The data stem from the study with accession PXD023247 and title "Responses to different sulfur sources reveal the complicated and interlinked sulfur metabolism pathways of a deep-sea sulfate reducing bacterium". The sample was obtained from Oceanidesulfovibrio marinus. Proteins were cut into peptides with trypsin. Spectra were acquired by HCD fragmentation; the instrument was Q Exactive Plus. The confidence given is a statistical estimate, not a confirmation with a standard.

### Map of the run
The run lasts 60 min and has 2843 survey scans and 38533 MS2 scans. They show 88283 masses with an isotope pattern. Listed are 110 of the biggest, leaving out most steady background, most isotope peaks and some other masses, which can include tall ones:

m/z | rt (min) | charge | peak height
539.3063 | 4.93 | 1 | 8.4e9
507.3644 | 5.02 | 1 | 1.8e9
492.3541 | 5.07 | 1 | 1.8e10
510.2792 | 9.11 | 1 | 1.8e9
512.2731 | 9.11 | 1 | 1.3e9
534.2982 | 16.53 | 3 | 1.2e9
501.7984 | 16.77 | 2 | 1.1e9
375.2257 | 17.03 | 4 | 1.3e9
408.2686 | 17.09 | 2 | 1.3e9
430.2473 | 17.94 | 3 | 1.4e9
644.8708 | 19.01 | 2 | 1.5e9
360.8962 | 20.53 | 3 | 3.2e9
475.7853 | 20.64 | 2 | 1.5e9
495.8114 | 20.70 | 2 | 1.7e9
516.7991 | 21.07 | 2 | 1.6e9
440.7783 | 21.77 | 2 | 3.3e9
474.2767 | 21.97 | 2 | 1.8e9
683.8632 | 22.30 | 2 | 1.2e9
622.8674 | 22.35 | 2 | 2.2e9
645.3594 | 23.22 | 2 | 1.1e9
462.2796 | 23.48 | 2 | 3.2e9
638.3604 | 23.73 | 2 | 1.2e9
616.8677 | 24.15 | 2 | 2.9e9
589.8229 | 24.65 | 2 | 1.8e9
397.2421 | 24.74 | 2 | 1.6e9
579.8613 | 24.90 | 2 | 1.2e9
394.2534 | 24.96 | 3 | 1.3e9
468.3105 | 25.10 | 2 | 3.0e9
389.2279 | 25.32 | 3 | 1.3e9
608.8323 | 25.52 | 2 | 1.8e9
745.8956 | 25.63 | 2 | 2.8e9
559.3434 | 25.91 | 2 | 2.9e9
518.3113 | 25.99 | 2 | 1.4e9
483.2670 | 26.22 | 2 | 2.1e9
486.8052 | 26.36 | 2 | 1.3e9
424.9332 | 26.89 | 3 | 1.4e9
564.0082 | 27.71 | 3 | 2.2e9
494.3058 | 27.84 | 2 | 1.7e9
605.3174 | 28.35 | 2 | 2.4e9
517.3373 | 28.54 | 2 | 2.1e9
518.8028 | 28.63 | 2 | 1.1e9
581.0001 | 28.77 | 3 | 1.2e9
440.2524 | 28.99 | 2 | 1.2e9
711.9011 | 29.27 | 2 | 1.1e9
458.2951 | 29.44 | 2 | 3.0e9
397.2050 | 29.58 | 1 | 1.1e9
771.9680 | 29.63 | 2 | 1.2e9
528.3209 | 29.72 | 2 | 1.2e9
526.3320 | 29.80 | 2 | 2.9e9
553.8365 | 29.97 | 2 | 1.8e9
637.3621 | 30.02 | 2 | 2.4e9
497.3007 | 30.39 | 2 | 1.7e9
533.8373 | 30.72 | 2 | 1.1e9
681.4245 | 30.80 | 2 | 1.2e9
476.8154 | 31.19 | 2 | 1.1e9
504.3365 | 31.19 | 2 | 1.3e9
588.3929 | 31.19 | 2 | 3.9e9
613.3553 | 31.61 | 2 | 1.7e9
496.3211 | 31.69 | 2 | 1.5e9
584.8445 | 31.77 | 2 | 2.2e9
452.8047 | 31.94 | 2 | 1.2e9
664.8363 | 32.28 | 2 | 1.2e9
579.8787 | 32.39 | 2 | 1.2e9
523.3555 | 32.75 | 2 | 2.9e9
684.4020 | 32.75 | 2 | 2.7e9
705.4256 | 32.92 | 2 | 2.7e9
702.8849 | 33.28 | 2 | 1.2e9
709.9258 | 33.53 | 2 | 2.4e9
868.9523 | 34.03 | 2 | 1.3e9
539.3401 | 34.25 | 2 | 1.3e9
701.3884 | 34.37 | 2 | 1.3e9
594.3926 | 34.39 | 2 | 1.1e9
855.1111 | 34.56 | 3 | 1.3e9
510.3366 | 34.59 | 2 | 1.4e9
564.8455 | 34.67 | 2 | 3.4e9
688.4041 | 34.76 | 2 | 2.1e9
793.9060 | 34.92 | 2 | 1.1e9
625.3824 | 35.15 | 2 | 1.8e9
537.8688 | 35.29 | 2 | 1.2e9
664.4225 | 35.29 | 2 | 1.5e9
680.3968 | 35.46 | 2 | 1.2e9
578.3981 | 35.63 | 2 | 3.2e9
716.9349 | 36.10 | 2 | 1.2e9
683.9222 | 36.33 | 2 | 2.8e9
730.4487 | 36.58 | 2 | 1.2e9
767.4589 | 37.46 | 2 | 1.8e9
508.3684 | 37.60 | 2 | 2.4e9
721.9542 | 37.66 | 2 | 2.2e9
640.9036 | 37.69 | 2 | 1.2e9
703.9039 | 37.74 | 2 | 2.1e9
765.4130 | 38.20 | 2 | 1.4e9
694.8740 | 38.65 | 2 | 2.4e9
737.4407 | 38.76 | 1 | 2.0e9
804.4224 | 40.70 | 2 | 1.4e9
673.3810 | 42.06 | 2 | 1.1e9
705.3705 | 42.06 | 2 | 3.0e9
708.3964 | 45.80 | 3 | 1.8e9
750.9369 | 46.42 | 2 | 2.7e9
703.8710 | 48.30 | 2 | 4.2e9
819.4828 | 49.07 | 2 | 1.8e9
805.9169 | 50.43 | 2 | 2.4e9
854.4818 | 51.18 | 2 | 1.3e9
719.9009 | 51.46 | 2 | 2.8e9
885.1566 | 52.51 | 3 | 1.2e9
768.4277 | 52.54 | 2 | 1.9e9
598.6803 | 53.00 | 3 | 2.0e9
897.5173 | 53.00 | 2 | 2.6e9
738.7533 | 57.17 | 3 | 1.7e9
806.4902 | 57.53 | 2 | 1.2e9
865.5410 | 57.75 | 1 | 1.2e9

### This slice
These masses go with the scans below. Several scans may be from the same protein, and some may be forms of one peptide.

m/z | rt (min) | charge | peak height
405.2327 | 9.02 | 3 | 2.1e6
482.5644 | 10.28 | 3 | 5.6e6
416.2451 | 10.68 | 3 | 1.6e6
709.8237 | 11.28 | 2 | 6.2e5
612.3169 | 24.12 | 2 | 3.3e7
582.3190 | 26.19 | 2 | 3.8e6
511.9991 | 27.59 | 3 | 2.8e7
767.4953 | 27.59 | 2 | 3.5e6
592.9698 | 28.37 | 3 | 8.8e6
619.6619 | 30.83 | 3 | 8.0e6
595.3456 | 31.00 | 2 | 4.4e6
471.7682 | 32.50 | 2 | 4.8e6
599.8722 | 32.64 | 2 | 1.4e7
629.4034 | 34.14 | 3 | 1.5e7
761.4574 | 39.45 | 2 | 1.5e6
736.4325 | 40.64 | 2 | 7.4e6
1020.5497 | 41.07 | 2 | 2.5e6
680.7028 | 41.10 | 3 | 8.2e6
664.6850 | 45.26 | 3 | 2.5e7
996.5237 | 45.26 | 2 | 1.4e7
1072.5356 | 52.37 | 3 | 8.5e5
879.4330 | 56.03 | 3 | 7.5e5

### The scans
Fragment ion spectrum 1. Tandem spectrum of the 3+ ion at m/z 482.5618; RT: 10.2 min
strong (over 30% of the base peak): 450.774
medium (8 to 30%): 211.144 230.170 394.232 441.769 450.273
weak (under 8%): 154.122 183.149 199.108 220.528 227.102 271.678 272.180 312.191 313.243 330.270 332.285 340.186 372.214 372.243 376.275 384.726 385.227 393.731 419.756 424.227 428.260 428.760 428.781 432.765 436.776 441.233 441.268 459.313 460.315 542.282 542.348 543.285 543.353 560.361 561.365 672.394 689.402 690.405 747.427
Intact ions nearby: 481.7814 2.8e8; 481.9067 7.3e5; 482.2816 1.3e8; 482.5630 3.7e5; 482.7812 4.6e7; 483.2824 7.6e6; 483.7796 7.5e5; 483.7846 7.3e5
Assignment: no confident match

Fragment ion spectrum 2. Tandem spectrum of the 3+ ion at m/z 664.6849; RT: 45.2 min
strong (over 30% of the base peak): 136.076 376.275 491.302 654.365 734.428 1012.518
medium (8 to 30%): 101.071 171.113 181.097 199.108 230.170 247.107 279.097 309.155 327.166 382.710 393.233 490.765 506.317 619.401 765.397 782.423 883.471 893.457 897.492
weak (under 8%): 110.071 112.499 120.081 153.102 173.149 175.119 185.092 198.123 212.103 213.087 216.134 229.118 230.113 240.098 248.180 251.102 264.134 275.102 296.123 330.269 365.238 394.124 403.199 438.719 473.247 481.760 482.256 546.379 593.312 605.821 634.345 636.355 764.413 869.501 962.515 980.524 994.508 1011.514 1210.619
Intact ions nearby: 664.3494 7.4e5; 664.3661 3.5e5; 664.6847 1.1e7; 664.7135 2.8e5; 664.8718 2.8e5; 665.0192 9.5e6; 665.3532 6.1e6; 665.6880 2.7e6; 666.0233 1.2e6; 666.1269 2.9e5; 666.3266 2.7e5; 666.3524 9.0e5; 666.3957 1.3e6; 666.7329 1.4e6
Assignment: [TMT6plex]-YLLDYDPTQYDK[TMT6plex] - confident, 99%
Protein: Tetratricopeptide repeat-containing protein (E8L03_15715, A0ABX6NJ99)
Marked peaks: y1 at 376.28, y2 at 491.30, y3 at 654.37, y4 at 782.42, y5 at 883.47, y6 at 980.52, y6++ at 490.77, b1 at 393.23, b2 at 506.32, b3 at 619.40, b4 at 734.43, b5 at 897.49, b6 at 1012.52, b8 at 1210.62, y3-H2O at 636.36, y4-H2O at 764.41, y4-NH3 at 765.40, y4-H2O++ at 382.71, y6-H2O at 962.52, y6-H2O++ at 481.76, y6-NH3++ at 482.26, b6-H2O at 994.51, a1 at 365.24, a5 at 869.50, int. PT-CO at 171.11, int. PT-H2O at 181.10, int. DP-CO at 185.09, int. PT at 199.11, int. TQ-H2O at 212.10, int. DP at 213.09, int. LD at 229.12, int. TQ at 230.11, int. DY-CO at 251.10, int. DY at 279.10, int. PTQ-H2O at 309.16, int. PTQ at 327.17, int. DYD at 394.12, imm Q at 101.07, imm Y at 136.08, cleaved tag at 230.17

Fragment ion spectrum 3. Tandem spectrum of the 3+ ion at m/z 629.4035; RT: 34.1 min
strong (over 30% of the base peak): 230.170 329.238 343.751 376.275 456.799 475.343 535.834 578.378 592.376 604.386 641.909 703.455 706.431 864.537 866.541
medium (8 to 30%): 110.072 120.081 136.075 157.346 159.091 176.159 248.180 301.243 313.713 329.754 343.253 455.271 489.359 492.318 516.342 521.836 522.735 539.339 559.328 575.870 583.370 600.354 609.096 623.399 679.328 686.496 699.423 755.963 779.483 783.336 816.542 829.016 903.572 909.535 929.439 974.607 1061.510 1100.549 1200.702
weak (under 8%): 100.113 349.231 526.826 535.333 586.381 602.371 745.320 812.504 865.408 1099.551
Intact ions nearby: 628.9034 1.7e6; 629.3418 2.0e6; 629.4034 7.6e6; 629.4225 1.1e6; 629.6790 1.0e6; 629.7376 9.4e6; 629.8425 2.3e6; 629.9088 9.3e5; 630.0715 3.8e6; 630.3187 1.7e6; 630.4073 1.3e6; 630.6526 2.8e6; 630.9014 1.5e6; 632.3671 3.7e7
Assignment: [TMT6plex]-VK[TMT6plex]PEASLVEVK[TMT6plex] - confident, 99%
Protein: Molecular chaperone DnaJ (DQK91_11730, A0A6P1ZF65)
Marked peaks: y1 at 376.28, y2 at 475.34, y3 at 604.39, y4 at 703.46, y5 at 816.54, y6 at 903.57, y7 at 974.61, y9 at 1200.70, y10++ at 779.48, b1 at 329.24, b2 at 686.50, b2++ at 343.75, b4++ at 456.80, b5++ at 492.32, b6++ at 535.83, b7++ at 592.38, b8++ at 641.91, b9++ at 706.43, b10++ at 755.96, y3-H2O at 586.38, b6-H2O++ at 526.83, b7-H2O++ at 583.37, a1 at 301.24, p-H2O+++ at 623.40, cleaved tag at 230.17

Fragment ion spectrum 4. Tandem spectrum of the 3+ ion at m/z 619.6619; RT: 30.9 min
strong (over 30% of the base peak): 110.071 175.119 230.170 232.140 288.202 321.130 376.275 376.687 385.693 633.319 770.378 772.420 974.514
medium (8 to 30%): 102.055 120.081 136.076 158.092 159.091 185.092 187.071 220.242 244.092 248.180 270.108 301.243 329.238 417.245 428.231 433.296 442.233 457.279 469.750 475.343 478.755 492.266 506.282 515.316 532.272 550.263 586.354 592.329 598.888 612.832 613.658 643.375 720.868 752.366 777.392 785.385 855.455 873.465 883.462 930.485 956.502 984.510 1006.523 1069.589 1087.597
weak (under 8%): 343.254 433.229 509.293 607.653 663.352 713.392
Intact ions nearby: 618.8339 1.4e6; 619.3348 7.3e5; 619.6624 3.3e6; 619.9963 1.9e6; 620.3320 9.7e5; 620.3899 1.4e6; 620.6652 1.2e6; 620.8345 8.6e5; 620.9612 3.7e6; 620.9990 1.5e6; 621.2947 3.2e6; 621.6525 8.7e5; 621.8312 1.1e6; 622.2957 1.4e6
Assignment: [TMT6plex]-VWAGETTIHTDEIR - confident, 99%
Protein: Phosphomannomutase/phosphoglucomutase (E8L03_08310, A0ABX6NEE6)
Marked peaks: y1 at 175.12, y2 at 288.20, y3 at 417.25, y4 at 532.27, y5 at 633.32, y6 at 770.38, y6++ at 385.69, y7 at 883.46, y7++ at 442.23, y8 at 984.51, b1 at 329.24, b2 at 515.32, b3 at 586.35, b4 at 643.38, b5 at 772.42, b6 at 873.47, b7 at 974.51, b8 at 1087.60, b9++ at 612.83, b10++ at 663.35, b11++ at 720.87, b12++ at 785.39, y1-NH3 at 158.09, y6-H2O at 752.37, y6-H2O++ at 376.69, y7-H2O++ at 433.23, b6-H2O at 855.46, b7-H2O at 956.50, b8-H2O at 1069.59, a1 at 301.24, p-H2O+++ at 613.66, int. GE at 187.07, imm E at 102.06, imm H at 110.07, imm W at 159.09, cleaved tag at 230.17

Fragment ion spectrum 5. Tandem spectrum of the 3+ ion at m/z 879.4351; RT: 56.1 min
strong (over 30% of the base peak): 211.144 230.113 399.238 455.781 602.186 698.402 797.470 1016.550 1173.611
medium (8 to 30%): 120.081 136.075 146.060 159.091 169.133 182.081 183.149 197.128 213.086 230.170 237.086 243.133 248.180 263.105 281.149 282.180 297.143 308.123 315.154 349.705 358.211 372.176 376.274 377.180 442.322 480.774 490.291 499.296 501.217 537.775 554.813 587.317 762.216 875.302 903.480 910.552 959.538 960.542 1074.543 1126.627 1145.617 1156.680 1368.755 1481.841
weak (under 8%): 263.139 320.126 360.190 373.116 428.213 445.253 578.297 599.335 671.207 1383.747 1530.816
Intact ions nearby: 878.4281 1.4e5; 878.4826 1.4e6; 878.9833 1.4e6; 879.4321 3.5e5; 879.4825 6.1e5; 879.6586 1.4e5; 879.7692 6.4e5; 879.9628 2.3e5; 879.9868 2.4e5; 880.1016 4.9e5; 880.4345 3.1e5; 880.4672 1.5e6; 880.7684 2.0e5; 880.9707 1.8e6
Assignment: [TMT6plex]-SPQGVVLSEIEIPDC[Carbamidomethyl]NDC[Carbamidomethyl]IVY - fairly confident, 90%
Protein: Tetratricopeptide repeat-containing protein (E8L03_15715, A0ABX6NJ99)
Marked peaks: y1 at 182.08, y2 at 281.15, b4 at 599.34, b5 at 698.40, b6 at 797.47, b7 at 910.55, b9 at 1126.63, b11 at 1368.76, b12 at 1481.84, y2-H2O at 263.14, imm Y at 136.08, cleaved tag at 230.17

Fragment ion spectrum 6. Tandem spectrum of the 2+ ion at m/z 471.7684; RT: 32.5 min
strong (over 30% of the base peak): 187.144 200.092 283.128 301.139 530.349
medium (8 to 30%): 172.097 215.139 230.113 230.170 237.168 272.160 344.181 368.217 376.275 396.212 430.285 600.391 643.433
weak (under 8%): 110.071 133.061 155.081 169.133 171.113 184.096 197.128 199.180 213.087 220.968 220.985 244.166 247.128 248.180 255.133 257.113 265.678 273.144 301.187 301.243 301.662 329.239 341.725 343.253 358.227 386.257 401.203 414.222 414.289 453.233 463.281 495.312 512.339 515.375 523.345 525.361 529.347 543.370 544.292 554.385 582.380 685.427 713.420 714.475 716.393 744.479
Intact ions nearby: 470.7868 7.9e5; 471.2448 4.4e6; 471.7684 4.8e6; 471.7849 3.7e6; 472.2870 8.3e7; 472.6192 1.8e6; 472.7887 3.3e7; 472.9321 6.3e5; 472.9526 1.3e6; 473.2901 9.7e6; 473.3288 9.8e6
Assignment: no peptide assigned

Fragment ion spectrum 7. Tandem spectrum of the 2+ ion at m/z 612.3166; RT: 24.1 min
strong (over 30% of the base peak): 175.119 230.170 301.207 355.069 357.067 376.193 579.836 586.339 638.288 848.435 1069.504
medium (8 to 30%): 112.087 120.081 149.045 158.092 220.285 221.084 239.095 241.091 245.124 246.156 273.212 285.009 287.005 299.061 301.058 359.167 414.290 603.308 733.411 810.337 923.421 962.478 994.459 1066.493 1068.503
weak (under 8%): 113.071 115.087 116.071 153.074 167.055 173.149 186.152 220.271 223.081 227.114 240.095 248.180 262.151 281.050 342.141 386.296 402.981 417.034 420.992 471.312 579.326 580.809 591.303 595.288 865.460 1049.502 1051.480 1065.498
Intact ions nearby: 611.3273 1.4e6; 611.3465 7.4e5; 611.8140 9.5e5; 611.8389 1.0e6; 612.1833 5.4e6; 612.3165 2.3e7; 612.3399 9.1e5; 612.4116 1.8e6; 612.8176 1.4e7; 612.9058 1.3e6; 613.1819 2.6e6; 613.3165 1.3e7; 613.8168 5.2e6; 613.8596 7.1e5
Assignment: [TMT6plex]-ALGDFDNSR - confident, 99%
Protein: Tetratricopeptide repeat-containing protein (E8L03_15715, A0ABX6NJ99)
Marked peaks: y1 at 175.12, y2 at 262.15, y3 at 376.19, y5 at 638.29, y7 at 810.34, y8 at 923.42, b1 at 301.21, b2 at 414.29, b3 at 471.31, b4 at 586.34, b5 at 733.41, b6 at 848.44, b7 at 962.48, b8 at 1049.50, y1-NH3 at 158.09, y2-NH3 at 245.12, y3-NH3 at 359.17, a1 at 273.21, a2 at 386.30, p-H2O++ at 603.31, imm R-NH3 at 112.09, imm F at 120.08, cleaved tag at 230.17

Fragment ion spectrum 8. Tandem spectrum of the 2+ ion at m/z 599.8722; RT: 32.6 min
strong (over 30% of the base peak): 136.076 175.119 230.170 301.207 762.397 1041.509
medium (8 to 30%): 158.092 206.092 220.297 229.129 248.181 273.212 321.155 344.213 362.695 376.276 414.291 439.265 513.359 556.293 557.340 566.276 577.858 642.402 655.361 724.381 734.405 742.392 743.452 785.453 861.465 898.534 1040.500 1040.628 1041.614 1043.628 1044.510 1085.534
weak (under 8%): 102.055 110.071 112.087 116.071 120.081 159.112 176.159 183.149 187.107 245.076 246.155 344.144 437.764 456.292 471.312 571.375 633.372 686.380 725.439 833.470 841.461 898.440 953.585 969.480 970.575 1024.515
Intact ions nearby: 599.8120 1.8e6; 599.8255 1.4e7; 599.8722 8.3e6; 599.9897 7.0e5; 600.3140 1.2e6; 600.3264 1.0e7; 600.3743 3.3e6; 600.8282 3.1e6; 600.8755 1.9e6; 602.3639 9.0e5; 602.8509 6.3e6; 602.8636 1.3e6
Assignment: [TMT6plex]-ALVETPLAR - confident, 99%
Protein: Phosphomannomutase/phosphoglucomutase (E8L03_08310, A0ABX6NEE6)
Marked peaks: y1 at 175.12, y2 at 246.16, y4 at 456.29, y5 at 557.34, y6 at 686.38, y7 at 785.45, y8 at 898.53, b1 at 301.21, b2 at 414.29, b3 at 513.36, b4 at 642.40, b5 at 743.45, b7 at 953.59, y1-NH3 at 158.09, y2-NH3 at 229.13, y4-NH3 at 439.27, b5-H2O at 725.44, a1 at 273.21, imm E at 102.06, imm R-NH3 at 112.09, cleaved tag at 230.17

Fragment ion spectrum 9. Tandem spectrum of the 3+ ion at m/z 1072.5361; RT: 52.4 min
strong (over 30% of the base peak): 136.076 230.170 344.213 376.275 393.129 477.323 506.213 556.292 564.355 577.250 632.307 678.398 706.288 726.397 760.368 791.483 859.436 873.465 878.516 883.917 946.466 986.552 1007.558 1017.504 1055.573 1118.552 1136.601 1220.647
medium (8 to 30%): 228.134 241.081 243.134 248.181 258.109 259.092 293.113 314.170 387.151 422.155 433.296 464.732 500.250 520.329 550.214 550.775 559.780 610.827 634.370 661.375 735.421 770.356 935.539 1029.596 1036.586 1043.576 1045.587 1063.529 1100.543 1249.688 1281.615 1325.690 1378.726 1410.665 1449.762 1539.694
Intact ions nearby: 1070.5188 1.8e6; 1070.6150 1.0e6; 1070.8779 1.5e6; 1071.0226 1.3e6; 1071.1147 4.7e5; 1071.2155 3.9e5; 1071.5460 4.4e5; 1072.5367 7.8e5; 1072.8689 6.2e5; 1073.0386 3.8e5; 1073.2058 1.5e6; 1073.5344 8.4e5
Assignment: [TMT6plex]-DASEQVSATYEEQVAELEESLNSTK[TMT6plex] - confident, 99%
Protein: Uncharacterized protein (E8L03_09015, A0ABX6NEM5)
Marked peaks: y1 at 376.28, y2 at 477.32, y3 at 564.36, y4 at 678.40, y5 at 791.48, y6 at 878.52, y7 at 1007.56, y8 at 1136.60, y9 at 1249.69, y10 at 1378.73, y11 at 1449.76, b4 at 632.31, b5 at 760.37, b6 at 859.44, b7 at 946.47, b8 at 1017.50, b9 at 1118.55, b10 at 1281.62, b11 at 1410.67, b12 at 1539.69, y4-NH3 at 661.38, b9-H2O at 1100.54, int. QV at 228.13, int. EE-H2O at 241.08, int. EL at 243.13, int. EQ at 258.11, int. EE at 259.09, int. YE at 293.11, int. AEL at 314.17, int. EEQ at 387.15, int. YEE at 422.16, int. YEEQ at 550.21, imm Y at 136.08, cleaved tag at 230.17

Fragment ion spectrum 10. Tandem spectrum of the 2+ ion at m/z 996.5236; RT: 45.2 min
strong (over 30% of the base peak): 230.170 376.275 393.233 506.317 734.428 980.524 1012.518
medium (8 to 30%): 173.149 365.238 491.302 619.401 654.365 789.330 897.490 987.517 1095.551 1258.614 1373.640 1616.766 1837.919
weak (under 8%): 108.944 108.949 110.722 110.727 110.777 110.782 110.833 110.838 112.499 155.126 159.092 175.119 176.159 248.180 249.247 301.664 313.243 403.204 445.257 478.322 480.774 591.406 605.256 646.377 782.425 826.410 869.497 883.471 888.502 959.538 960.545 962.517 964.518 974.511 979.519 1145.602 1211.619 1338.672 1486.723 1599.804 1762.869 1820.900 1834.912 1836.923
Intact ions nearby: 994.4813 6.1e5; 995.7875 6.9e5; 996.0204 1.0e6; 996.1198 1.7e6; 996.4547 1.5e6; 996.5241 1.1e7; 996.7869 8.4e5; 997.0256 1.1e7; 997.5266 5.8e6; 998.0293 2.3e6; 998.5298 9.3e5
Same neutral mass as scan 2, at another charge and at about the same time. The peaks in common include that scan's b5, b6, y1, y2, y3, y4, y5 and y6.
Assignment: [TMT6plex]-YLLDYDPTQYDK[TMT6plex] - confident, 99%
Protein: Tetratricopeptide repeat-containing protein (E8L03_15715, A0ABX6NJ99)
Marked peaks: y1 at 376.28, y2 at 491.30, y3 at 654.37, y4 at 782.43, y5 at 883.47, y6 at 980.52, y7 at 1095.55, y8 at 1258.61, y9 at 1373.64, y10 at 1486.72, y11 at 1599.80, b1 at 393.23, b2 at 506.32, b3 at 619.40, b4 at 734.43, b5 at 897.49, b6 at 1012.52, b9 at 1338.67, b11 at 1616.77, y6-H2O at 962.52, a1 at 365.24, a2 at 478.32, a3 at 591.41, a5 at 869.50, p-H2O++ at 987.52, int. PTQYD at 605.26, cleaved tag at 230.17

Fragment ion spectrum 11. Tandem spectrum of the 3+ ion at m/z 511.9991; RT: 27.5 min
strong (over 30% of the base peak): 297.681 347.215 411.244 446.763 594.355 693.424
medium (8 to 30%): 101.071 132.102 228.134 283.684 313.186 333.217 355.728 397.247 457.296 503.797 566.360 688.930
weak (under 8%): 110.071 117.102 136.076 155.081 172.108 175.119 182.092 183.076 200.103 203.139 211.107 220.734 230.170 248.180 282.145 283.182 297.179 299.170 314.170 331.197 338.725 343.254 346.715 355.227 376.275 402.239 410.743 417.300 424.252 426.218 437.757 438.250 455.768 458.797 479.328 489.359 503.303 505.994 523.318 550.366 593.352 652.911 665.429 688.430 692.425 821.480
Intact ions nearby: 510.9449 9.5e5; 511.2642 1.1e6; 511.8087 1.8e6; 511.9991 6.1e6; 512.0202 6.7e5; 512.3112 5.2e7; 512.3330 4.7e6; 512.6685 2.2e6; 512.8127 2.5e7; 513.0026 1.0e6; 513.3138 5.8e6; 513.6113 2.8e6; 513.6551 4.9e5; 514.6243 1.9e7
Assignment: [TMT6plex]-SK[TMT6plex]LEELK[TMT6plex] - fairly confident, 90%
Protein: Uncharacterized protein (E8L03_09015, A0ABX6NEM5)
Marked peaks: y1 at 376.28, y2 at 489.36, b4++ at 458.80, b5++ at 523.32, p-H2O+++ at 505.99, cleaved tag at 230.17

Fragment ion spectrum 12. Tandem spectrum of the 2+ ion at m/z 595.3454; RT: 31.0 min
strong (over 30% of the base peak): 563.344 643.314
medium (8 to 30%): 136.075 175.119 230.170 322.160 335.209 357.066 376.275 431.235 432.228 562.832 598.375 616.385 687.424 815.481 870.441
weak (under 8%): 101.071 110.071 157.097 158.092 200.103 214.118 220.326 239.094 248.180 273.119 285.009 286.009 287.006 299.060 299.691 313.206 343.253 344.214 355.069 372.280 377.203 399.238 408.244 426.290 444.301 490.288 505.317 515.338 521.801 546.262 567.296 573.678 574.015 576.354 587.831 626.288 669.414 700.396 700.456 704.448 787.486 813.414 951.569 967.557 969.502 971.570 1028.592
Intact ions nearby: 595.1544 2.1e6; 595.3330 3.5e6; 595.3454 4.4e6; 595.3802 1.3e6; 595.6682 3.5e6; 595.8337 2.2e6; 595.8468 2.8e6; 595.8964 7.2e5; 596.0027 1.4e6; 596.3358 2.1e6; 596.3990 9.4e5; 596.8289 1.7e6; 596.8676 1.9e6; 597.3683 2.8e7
Assignment: [TMT6plex]-M[Oxidation]IPVTLDR - doubtful, 30%
Protein: PAS domain S-box protein (E8L03_20440, A0ABX6NND6), if the peptide is right
Marked peaks: y1 at 175.12, y6 at 700.40, b1 at 377.20, b2 at 490.29, y1-NH3 at 158.09, y2-NH3 at 273.12, b2-CH4SO at 426.29, b7-CH4SO at 951.57, p-CH4SO++ at 563.34, cleaved tag at 230.17
Probable second peptide in the scan: [TMT6plex]-LTATAQVGGLPDGQAR, 3+, precursor 595.33. Ions: y4 at 431.24, b2 at 444.30, b3 at 515.34, y5 at 546.26, b4 at 616.39, y6 at 643.31, b5 at 687.42, b6 at 815.48, y9 at 870.44, b8 at 971.57, b9 at 1028.59

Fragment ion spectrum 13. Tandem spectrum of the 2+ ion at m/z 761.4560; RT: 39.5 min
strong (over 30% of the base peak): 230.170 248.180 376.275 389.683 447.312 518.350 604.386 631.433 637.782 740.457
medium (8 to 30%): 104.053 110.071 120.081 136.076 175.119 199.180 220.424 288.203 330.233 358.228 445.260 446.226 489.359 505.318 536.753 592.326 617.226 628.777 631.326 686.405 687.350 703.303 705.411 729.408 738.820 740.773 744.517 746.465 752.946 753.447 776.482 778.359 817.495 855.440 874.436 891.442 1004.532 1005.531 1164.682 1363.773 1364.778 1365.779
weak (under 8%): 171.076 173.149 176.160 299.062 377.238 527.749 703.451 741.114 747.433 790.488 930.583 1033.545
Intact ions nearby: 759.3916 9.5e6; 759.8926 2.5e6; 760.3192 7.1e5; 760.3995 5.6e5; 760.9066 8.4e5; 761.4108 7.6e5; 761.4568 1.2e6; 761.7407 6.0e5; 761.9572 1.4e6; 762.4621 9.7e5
Assignment: [TMT6plex]-QSFLAQELK[TMT6plex] - confident, 99%
Protein: DUF4350 domain-containing protein (E8L03_00245, A0ABX6NCA4)
Marked peaks: y1 at 376.28, y2 at 489.36, y4 at 746.47, y5 at 817.50, y6 at 930.58, y8 at 1164.68, b1 at 358.23, b2 at 445.26, b3 at 592.33, b4 at 705.41, b7 at 1033.55, a1 at 330.23, p-NH3++ at 752.95, imm F at 120.08, cleaved tag at 230.17, p-NH3++ 13C at 753.45

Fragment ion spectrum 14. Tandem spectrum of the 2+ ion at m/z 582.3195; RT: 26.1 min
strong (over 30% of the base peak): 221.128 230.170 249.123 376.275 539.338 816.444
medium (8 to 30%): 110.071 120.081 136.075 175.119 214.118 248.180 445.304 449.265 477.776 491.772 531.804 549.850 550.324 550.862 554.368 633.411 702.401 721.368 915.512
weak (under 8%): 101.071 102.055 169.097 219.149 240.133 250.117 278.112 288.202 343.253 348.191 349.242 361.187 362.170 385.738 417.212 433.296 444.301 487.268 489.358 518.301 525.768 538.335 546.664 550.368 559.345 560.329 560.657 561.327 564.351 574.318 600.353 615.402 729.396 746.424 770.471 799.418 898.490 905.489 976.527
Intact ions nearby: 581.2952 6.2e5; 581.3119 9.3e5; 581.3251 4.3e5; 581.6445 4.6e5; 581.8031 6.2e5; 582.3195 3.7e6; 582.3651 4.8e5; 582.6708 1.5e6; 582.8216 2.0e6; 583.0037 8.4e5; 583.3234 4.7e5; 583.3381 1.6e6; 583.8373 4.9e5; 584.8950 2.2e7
Assignment: TFVNYYK[TMT6plex] - confident, 99%
Protein: Tetratricopeptide repeat-containing protein (E8L03_15715, A0ABX6NJ99)
Marked peaks: y1 at 376.28, y2 at 539.34, y3 at 702.40, y4 at 816.44, y5 at 915.51, b2 at 249.12, b3 at 348.19, y4-NH3 at 799.42, y5-NH3 at 898.49, a2 at 221.13, int. VN at 214.12, int. NY-CO at 250.12, int. NY at 278.11, int. FVN at 361.19, imm F at 120.08, imm Y at 136.08, cleaved tag at 230.17

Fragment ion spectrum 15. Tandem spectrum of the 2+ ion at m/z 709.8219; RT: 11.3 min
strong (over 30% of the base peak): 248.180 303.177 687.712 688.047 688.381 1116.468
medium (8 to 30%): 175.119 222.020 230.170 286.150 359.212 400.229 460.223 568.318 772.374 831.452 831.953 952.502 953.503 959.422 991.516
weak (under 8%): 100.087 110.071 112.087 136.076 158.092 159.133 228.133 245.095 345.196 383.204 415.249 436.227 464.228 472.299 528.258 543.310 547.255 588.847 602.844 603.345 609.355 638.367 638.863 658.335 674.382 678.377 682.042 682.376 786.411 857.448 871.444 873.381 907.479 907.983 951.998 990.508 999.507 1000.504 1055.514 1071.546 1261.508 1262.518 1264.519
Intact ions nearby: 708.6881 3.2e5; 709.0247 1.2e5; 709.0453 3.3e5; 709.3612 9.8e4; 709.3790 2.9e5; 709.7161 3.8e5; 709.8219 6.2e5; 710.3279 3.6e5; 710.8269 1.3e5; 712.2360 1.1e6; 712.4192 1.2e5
Assignment: [TMT6plex]-DDSYYQDQR - confident, 99%
Protein: DUF3179 domain-containing protein (E8L03_06015, A0ABX6ND27)
Marked peaks: y1 at 175.12, y2 at 303.18, y7 at 959.42, b1 at 345.20, b2 at 460.22, b3 at 547.26, b5 at 873.38, b7 at 1116.47, y1-NH3 at 158.09, y2-NH3 at 286.15, imm R-NH3 at 112.09, imm Y at 136.08, cleaved tag at 230.17

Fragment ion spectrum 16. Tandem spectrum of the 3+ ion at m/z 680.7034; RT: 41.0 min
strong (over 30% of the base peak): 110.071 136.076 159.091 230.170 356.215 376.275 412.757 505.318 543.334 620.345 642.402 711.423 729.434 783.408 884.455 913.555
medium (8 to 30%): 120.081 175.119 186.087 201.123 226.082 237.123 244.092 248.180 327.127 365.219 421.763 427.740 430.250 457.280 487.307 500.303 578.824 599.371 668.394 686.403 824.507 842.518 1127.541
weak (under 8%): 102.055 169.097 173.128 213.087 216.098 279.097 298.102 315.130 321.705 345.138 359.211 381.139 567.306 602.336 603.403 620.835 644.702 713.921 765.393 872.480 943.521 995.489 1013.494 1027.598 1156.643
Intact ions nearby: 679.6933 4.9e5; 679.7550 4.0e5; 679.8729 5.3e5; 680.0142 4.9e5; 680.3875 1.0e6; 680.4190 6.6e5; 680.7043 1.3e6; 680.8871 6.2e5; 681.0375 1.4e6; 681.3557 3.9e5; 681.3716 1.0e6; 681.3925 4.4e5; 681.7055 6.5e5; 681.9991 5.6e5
Assignment: [TMT6plex]-EAIVSLANETYDEK[TMT6plex] - confident, 99%
Protein: Uncharacterized protein (E8L03_11140, A0ABX6NH35)
Marked peaks: y1 at 376.28, y2 at 505.32, y3 at 620.35, y4 at 783.41, y5 at 884.46, y6 at 1013.49, y7 at 1127.54, b1 at 359.21, b2 at 430.25, b3 at 543.33, b4 at 642.40, b5 at 729.43, b6 at 842.52, b7 at 913.56, b8 at 1027.60, b9 at 1156.64, y2-H2O at 487.31, y3-H2O at 602.34, y4-H2O at 765.39, y6-H2O at 995.49, b5-H2O at 711.42, b6-H2O at 824.51, int. SL-CO at 173.13, int. AN at 186.09, int. SL at 201.12, int. NE-CO at 216.10, int. NE-H2O at 226.08, int. NE at 244.09, int. YD at 279.10, int. ANE at 315.13, int. NET-H2O at 327.13, int. NET at 345.14, imm E at 102.06, imm Y at 136.08, cleaved tag at 230.17

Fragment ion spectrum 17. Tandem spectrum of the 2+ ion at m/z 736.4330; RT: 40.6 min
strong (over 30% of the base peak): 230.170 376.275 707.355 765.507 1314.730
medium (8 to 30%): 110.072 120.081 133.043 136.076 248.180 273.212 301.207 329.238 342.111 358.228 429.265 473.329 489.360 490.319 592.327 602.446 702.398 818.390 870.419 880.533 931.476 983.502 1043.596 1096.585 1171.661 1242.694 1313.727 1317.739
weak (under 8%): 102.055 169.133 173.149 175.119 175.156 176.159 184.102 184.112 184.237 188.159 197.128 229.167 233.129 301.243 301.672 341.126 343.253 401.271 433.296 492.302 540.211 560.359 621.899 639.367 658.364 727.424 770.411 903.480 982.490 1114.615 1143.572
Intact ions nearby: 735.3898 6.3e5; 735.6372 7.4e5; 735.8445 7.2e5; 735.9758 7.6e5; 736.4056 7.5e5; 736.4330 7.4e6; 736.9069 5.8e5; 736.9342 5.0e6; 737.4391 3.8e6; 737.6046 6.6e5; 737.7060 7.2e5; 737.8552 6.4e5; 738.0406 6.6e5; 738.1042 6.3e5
Assignment: [TMT6plex]-AGAYDYLIK[TMT6plex] - confident, 99%
Protein: PAS domain S-box protein (E8L03_20440, A0ABX6NND6)
Marked peaks: y1 at 376.28, y2 at 489.36, y3 at 602.45, y4 at 765.51, y5 at 880.53, y6 at 1043.60, y8 at 1171.66, b1 at 301.21, b2 at 358.23, b3 at 429.27, b4 at 592.33, b5 at 707.36, b6 at 870.42, b7 at 983.50, b8 at 1096.59, a1 at 273.21, a3 at 401.27, p-H2O++ at 727.42, imm Y at 136.08, cleaved tag at 230.17

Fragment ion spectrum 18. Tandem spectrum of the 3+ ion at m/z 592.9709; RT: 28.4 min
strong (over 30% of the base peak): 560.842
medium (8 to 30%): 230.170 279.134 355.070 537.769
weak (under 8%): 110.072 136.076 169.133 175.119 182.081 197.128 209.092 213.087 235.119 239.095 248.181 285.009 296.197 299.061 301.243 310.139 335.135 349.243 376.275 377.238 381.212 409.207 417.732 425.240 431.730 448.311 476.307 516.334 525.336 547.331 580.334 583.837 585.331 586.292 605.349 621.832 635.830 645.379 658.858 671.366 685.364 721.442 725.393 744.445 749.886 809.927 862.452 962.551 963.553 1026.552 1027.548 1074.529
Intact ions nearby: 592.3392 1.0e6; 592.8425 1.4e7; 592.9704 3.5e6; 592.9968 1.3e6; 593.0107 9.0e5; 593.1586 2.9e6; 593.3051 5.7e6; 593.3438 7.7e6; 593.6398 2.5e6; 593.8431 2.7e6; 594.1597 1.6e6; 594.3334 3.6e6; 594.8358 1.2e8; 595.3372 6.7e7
Assignment: [TMT6plex]-FPNHHPDPVVEPY - confident, 99%
Protein: Phosphomannomutase/phosphoglucomutase (E8L03_08310, A0ABX6NEE6)
Marked peaks: y1 at 182.08, y2 at 279.13, b1 at 377.24, b4 at 725.39, b5 at 862.45, b5++ at 431.73, b7 at 1074.53, b7++ at 537.77, b8++ at 586.29, b9++ at 635.83, b10++ at 685.36, b11++ at 749.89, a1 at 349.24, int. PVV at 296.20, int. PDP at 310.14, int. PDPV at 409.21, int. PVVE at 425.24, imm H at 110.07, imm Y at 136.08, cleaved tag at 230.17

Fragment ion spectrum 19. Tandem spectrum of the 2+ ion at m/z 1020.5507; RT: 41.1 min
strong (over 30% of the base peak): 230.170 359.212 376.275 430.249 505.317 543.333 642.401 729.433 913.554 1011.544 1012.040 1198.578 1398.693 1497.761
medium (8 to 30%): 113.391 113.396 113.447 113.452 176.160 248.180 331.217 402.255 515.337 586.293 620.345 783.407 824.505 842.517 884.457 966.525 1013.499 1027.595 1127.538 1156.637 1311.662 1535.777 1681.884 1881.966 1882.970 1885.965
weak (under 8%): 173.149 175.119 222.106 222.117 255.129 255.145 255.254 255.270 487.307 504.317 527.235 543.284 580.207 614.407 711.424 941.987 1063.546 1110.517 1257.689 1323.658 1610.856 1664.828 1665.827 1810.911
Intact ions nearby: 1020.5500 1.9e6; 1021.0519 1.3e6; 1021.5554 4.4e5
The same neutral mass as scan 16, at another charge and at about the same time. The peaks in common include that scan's b9, y1, y2, y3, y4, y5, y6 and y7.
Assignment: [TMT6plex]-EAIVSLANETYDEK[TMT6plex] - confident, 99%
Protein: Uncharacterized protein (E8L03_11140, A0ABX6NH35)
Marked peaks: y1 at 376.28, y2 at 505.32, y3 at 620.35, y4 at 783.41, y5 at 884.46, y6 at 1013.50, y7 at 1127.54, y8 at 1198.58, y9 at 1311.66, y10 at 1398.69, y11 at 1497.76, y12 at 1610.86, y13 at 1681.88, b1 at 359.21, b2 at 430.25, b3 at 543.33, b4 at 642.40, b5 at 729.43, b6 at 842.52, b7 at 913.55, b8 at 1027.60, b9 at 1156.64, b10 at 1257.69, b12 at 1535.78, b13 at 1664.83, y2-H2O at 487.31, y7-NH3 at 1110.52, b5-H2O at 711.42, b6-H2O at 824.51, a1 at 331.22, a2 at 402.26, a3 at 515.34, a4 at 614.41, p-H2O++ at 1011.54, p-NH3++ at 1012.04, cleaved tag at 230.17, b13 13C at 1665.83

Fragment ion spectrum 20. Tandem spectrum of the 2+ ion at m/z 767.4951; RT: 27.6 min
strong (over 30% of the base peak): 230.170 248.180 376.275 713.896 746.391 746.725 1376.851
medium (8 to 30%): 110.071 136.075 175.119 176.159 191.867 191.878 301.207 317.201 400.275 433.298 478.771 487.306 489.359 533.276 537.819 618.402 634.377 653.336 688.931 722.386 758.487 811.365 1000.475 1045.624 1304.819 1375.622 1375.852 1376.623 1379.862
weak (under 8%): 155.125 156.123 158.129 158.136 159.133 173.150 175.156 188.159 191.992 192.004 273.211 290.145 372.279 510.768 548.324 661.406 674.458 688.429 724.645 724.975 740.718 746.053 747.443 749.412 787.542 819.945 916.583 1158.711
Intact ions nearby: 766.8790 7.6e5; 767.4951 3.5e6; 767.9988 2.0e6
Assignment: [TMT6plex]-SK[TMT6plex]LEELK[TMT6plex] - confident, 99%
Protein: Uncharacterized protein (E8L03_09015, A0ABX6NEM5)
Marked peaks: y1 at 376.28, y2 at 489.36, y3 at 618.40, y4 at 747.44, b1 at 317.20, b2 at 674.46, b3 at 787.54, b4 at 916.58, b5 at 1045.62, b6 at 1158.71, p-H2O++ at 758.49, cleaved tag at 230.17

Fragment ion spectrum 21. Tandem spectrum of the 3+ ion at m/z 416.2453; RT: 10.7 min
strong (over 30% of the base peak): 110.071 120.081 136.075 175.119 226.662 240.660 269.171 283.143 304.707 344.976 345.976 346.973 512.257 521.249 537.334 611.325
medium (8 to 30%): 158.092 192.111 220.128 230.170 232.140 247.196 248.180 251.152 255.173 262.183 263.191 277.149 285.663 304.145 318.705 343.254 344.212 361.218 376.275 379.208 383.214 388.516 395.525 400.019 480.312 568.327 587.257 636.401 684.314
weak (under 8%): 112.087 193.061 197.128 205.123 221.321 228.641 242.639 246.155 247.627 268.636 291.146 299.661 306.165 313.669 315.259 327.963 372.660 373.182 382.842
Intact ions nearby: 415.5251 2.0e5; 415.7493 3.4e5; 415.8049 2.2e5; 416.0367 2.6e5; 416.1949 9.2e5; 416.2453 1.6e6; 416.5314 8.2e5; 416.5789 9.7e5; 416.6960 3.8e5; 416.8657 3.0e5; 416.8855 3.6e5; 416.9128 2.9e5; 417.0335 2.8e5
Assignment: [TMT6plex]-LHGVVEHAR - confident, 99%
Protein: Phosphomannomutase/phosphoglucomutase (E8L03_08310, A0ABX6NEE6)
Marked peaks: y1 at 175.12, y2 at 246.16, y3 at 383.21, y3++ at 192.11, y4 at 512.26, y5 at 611.33, y5++ at 306.17, b1 at 343.25, b2 at 480.31, b2++ at 240.66, b3 at 537.33, b3++ at 269.17, b4 at 636.40, b4++ at 318.71, y1-NH3 at 158.09, y4-H2O++ at 247.63, a1 at 315.26, imm H at 110.07, imm R-NH3 at 112.09, cleaved tag at 230.17

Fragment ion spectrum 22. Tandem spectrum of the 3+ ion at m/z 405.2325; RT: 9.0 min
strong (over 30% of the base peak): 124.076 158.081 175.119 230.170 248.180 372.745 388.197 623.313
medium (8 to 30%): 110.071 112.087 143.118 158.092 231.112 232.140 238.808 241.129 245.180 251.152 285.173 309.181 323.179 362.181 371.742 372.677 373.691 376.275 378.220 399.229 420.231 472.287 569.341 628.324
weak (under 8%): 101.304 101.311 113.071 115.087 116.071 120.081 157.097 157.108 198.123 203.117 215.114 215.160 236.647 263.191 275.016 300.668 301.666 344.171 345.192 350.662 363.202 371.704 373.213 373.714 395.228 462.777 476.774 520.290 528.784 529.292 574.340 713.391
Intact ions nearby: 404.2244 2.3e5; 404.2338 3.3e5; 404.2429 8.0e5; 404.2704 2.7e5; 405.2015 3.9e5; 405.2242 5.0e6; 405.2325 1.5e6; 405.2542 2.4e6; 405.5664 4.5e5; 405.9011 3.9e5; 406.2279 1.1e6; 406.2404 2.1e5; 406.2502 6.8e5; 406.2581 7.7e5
Assignment: [TMT6plex]-RDGSPPLSR - confident, 99%
Protein: Phosphomannomutase/phosphoglucomutase (E8L03_08310, A0ABX6NEE6)
Marked peaks: y1 at 175.12, y4 at 472.29, y4++ at 236.65, y5 at 569.34, y5++ at 285.17, y7 at 713.39, b2++ at 251.15, b4++ at 323.18, b5++ at 371.70, b6++ at 420.23, b7++ at 476.77, b8++ at 520.29, y1-H2O at 157.11, y1-NH3 at 158.09, b4-NH3 at 628.32, p-H2O+++ at 399.23, int. SPPL at 395.23, imm R-NH3 at 112.09, cleaved tag at 230.17

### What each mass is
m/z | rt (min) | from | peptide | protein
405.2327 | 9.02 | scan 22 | [TMT6plex]-RDGSPPLSR | Phosphomannomutase/phosphoglucomutase (A0ABX6NEE6)
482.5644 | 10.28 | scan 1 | unassigned | -
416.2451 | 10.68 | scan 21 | [TMT6plex]-LHGVVEHAR | Phosphomannomutase/phosphoglucomutase (A0ABX6NEE6)
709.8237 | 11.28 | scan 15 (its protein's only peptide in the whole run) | [TMT6plex]-DDSYYQDQR | DUF3179 domain-containing protein (A0ABX6ND27) (rests on one peptide)
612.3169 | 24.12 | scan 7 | [TMT6plex]-ALGDFDNSR | Tetratricopeptide repeat-containing protein (A0ABX6NJ99)
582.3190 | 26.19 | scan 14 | TFVNYYK[TMT6plex] | Tetratricopeptide repeat-containing protein (A0ABX6NJ99)
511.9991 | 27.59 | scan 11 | [TMT6plex]-SK[TMT6plex]LEELK[TMT6plex] | Uncharacterized protein (A0ABX6NEM5)
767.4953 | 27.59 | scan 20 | [TMT6plex]-SK[TMT6plex]LEELK[TMT6plex] | Uncharacterized protein (A0ABX6NEM5)
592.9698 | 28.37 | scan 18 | [TMT6plex]-FPNHHPDPVVEPY | Phosphomannomutase/phosphoglucomutase (A0ABX6NEE6)
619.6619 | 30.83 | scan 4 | [TMT6plex]-VWAGETTIHTDEIR | Phosphomannomutase/phosphoglucomutase (A0ABX6NEE6)
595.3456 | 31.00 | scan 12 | [TMT6plex]-M[Oxidation]IPVTLDR (only a guess) | PAS domain S-box protein (A0ABX6NND6), if the peptide is right
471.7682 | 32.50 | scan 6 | unassigned | -
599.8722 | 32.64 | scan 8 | [TMT6plex]-ALVETPLAR | Phosphomannomutase/phosphoglucomutase (A0ABX6NEE6)
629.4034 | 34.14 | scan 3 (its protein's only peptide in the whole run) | [TMT6plex]-VK[TMT6plex]PEASLVEVK[TMT6plex] | Molecular chaperone DnaJ (A0A6P1ZF65) (rests on one peptide)
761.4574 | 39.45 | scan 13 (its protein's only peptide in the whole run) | [TMT6plex]-QSFLAQELK[TMT6plex] | DUF4350 domain-containing protein (A0ABX6NCA4) (rests on one peptide)
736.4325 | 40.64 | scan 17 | [TMT6plex]-AGAYDYLIK[TMT6plex] | PAS domain S-box protein (A0ABX6NND6)
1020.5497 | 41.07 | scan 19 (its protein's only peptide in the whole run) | [TMT6plex]-EAIVSLANETYDEK[TMT6plex] | Uncharacterized protein (A0ABX6NH35) (rests on one peptide)
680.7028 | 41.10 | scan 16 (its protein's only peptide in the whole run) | [TMT6plex]-EAIVSLANETYDEK[TMT6plex] | Uncharacterized protein (A0ABX6NH35) (rests on one peptide)
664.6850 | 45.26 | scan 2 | [TMT6plex]-YLLDYDPTQYDK[TMT6plex] | Tetratricopeptide repeat-containing protein (A0ABX6NJ99)
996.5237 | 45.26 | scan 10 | [TMT6plex]-YLLDYDPTQYDK[TMT6plex] | Tetratricopeptide repeat-containing protein (A0ABX6NJ99)
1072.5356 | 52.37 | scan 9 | [TMT6plex]-DASEQVSATYEEQVAELEESLNSTK[TMT6plex] | Uncharacterized protein (A0ABX6NEM5)
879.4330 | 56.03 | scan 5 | [TMT6plex]-SPQGVVLSEIEIPDC[Carbamidomethyl]NDC[Carbamidomethyl]IVY | Tetratricopeptide repeat-containing protein (A0ABX6NJ99)

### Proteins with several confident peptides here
- Scans 2, 5, 7, 10 and 14: 4 peptides of Tetratricopeptide repeat-containing protein (E8L03_15715, A0ABX6NJ99). These scans cover residues 114-132, 138-146 and 453-473 of its 490 residues.
- Scans 4, 8, 18, 21 and 22: 5 peptides of Phosphomannomutase/phosphoglucomutase (E8L03_08310, A0ABX6NEE6). These scans cover residues 114-127, 206-218, 354-362, 385-393 and 445-453 of its 458 residues.
- Scans 9, 11 and 20: 2 peptides of Uncharacterized protein (E8L03_09015, A0ABX6NEM5). These scans cover residues 75-106 of its 145 residues.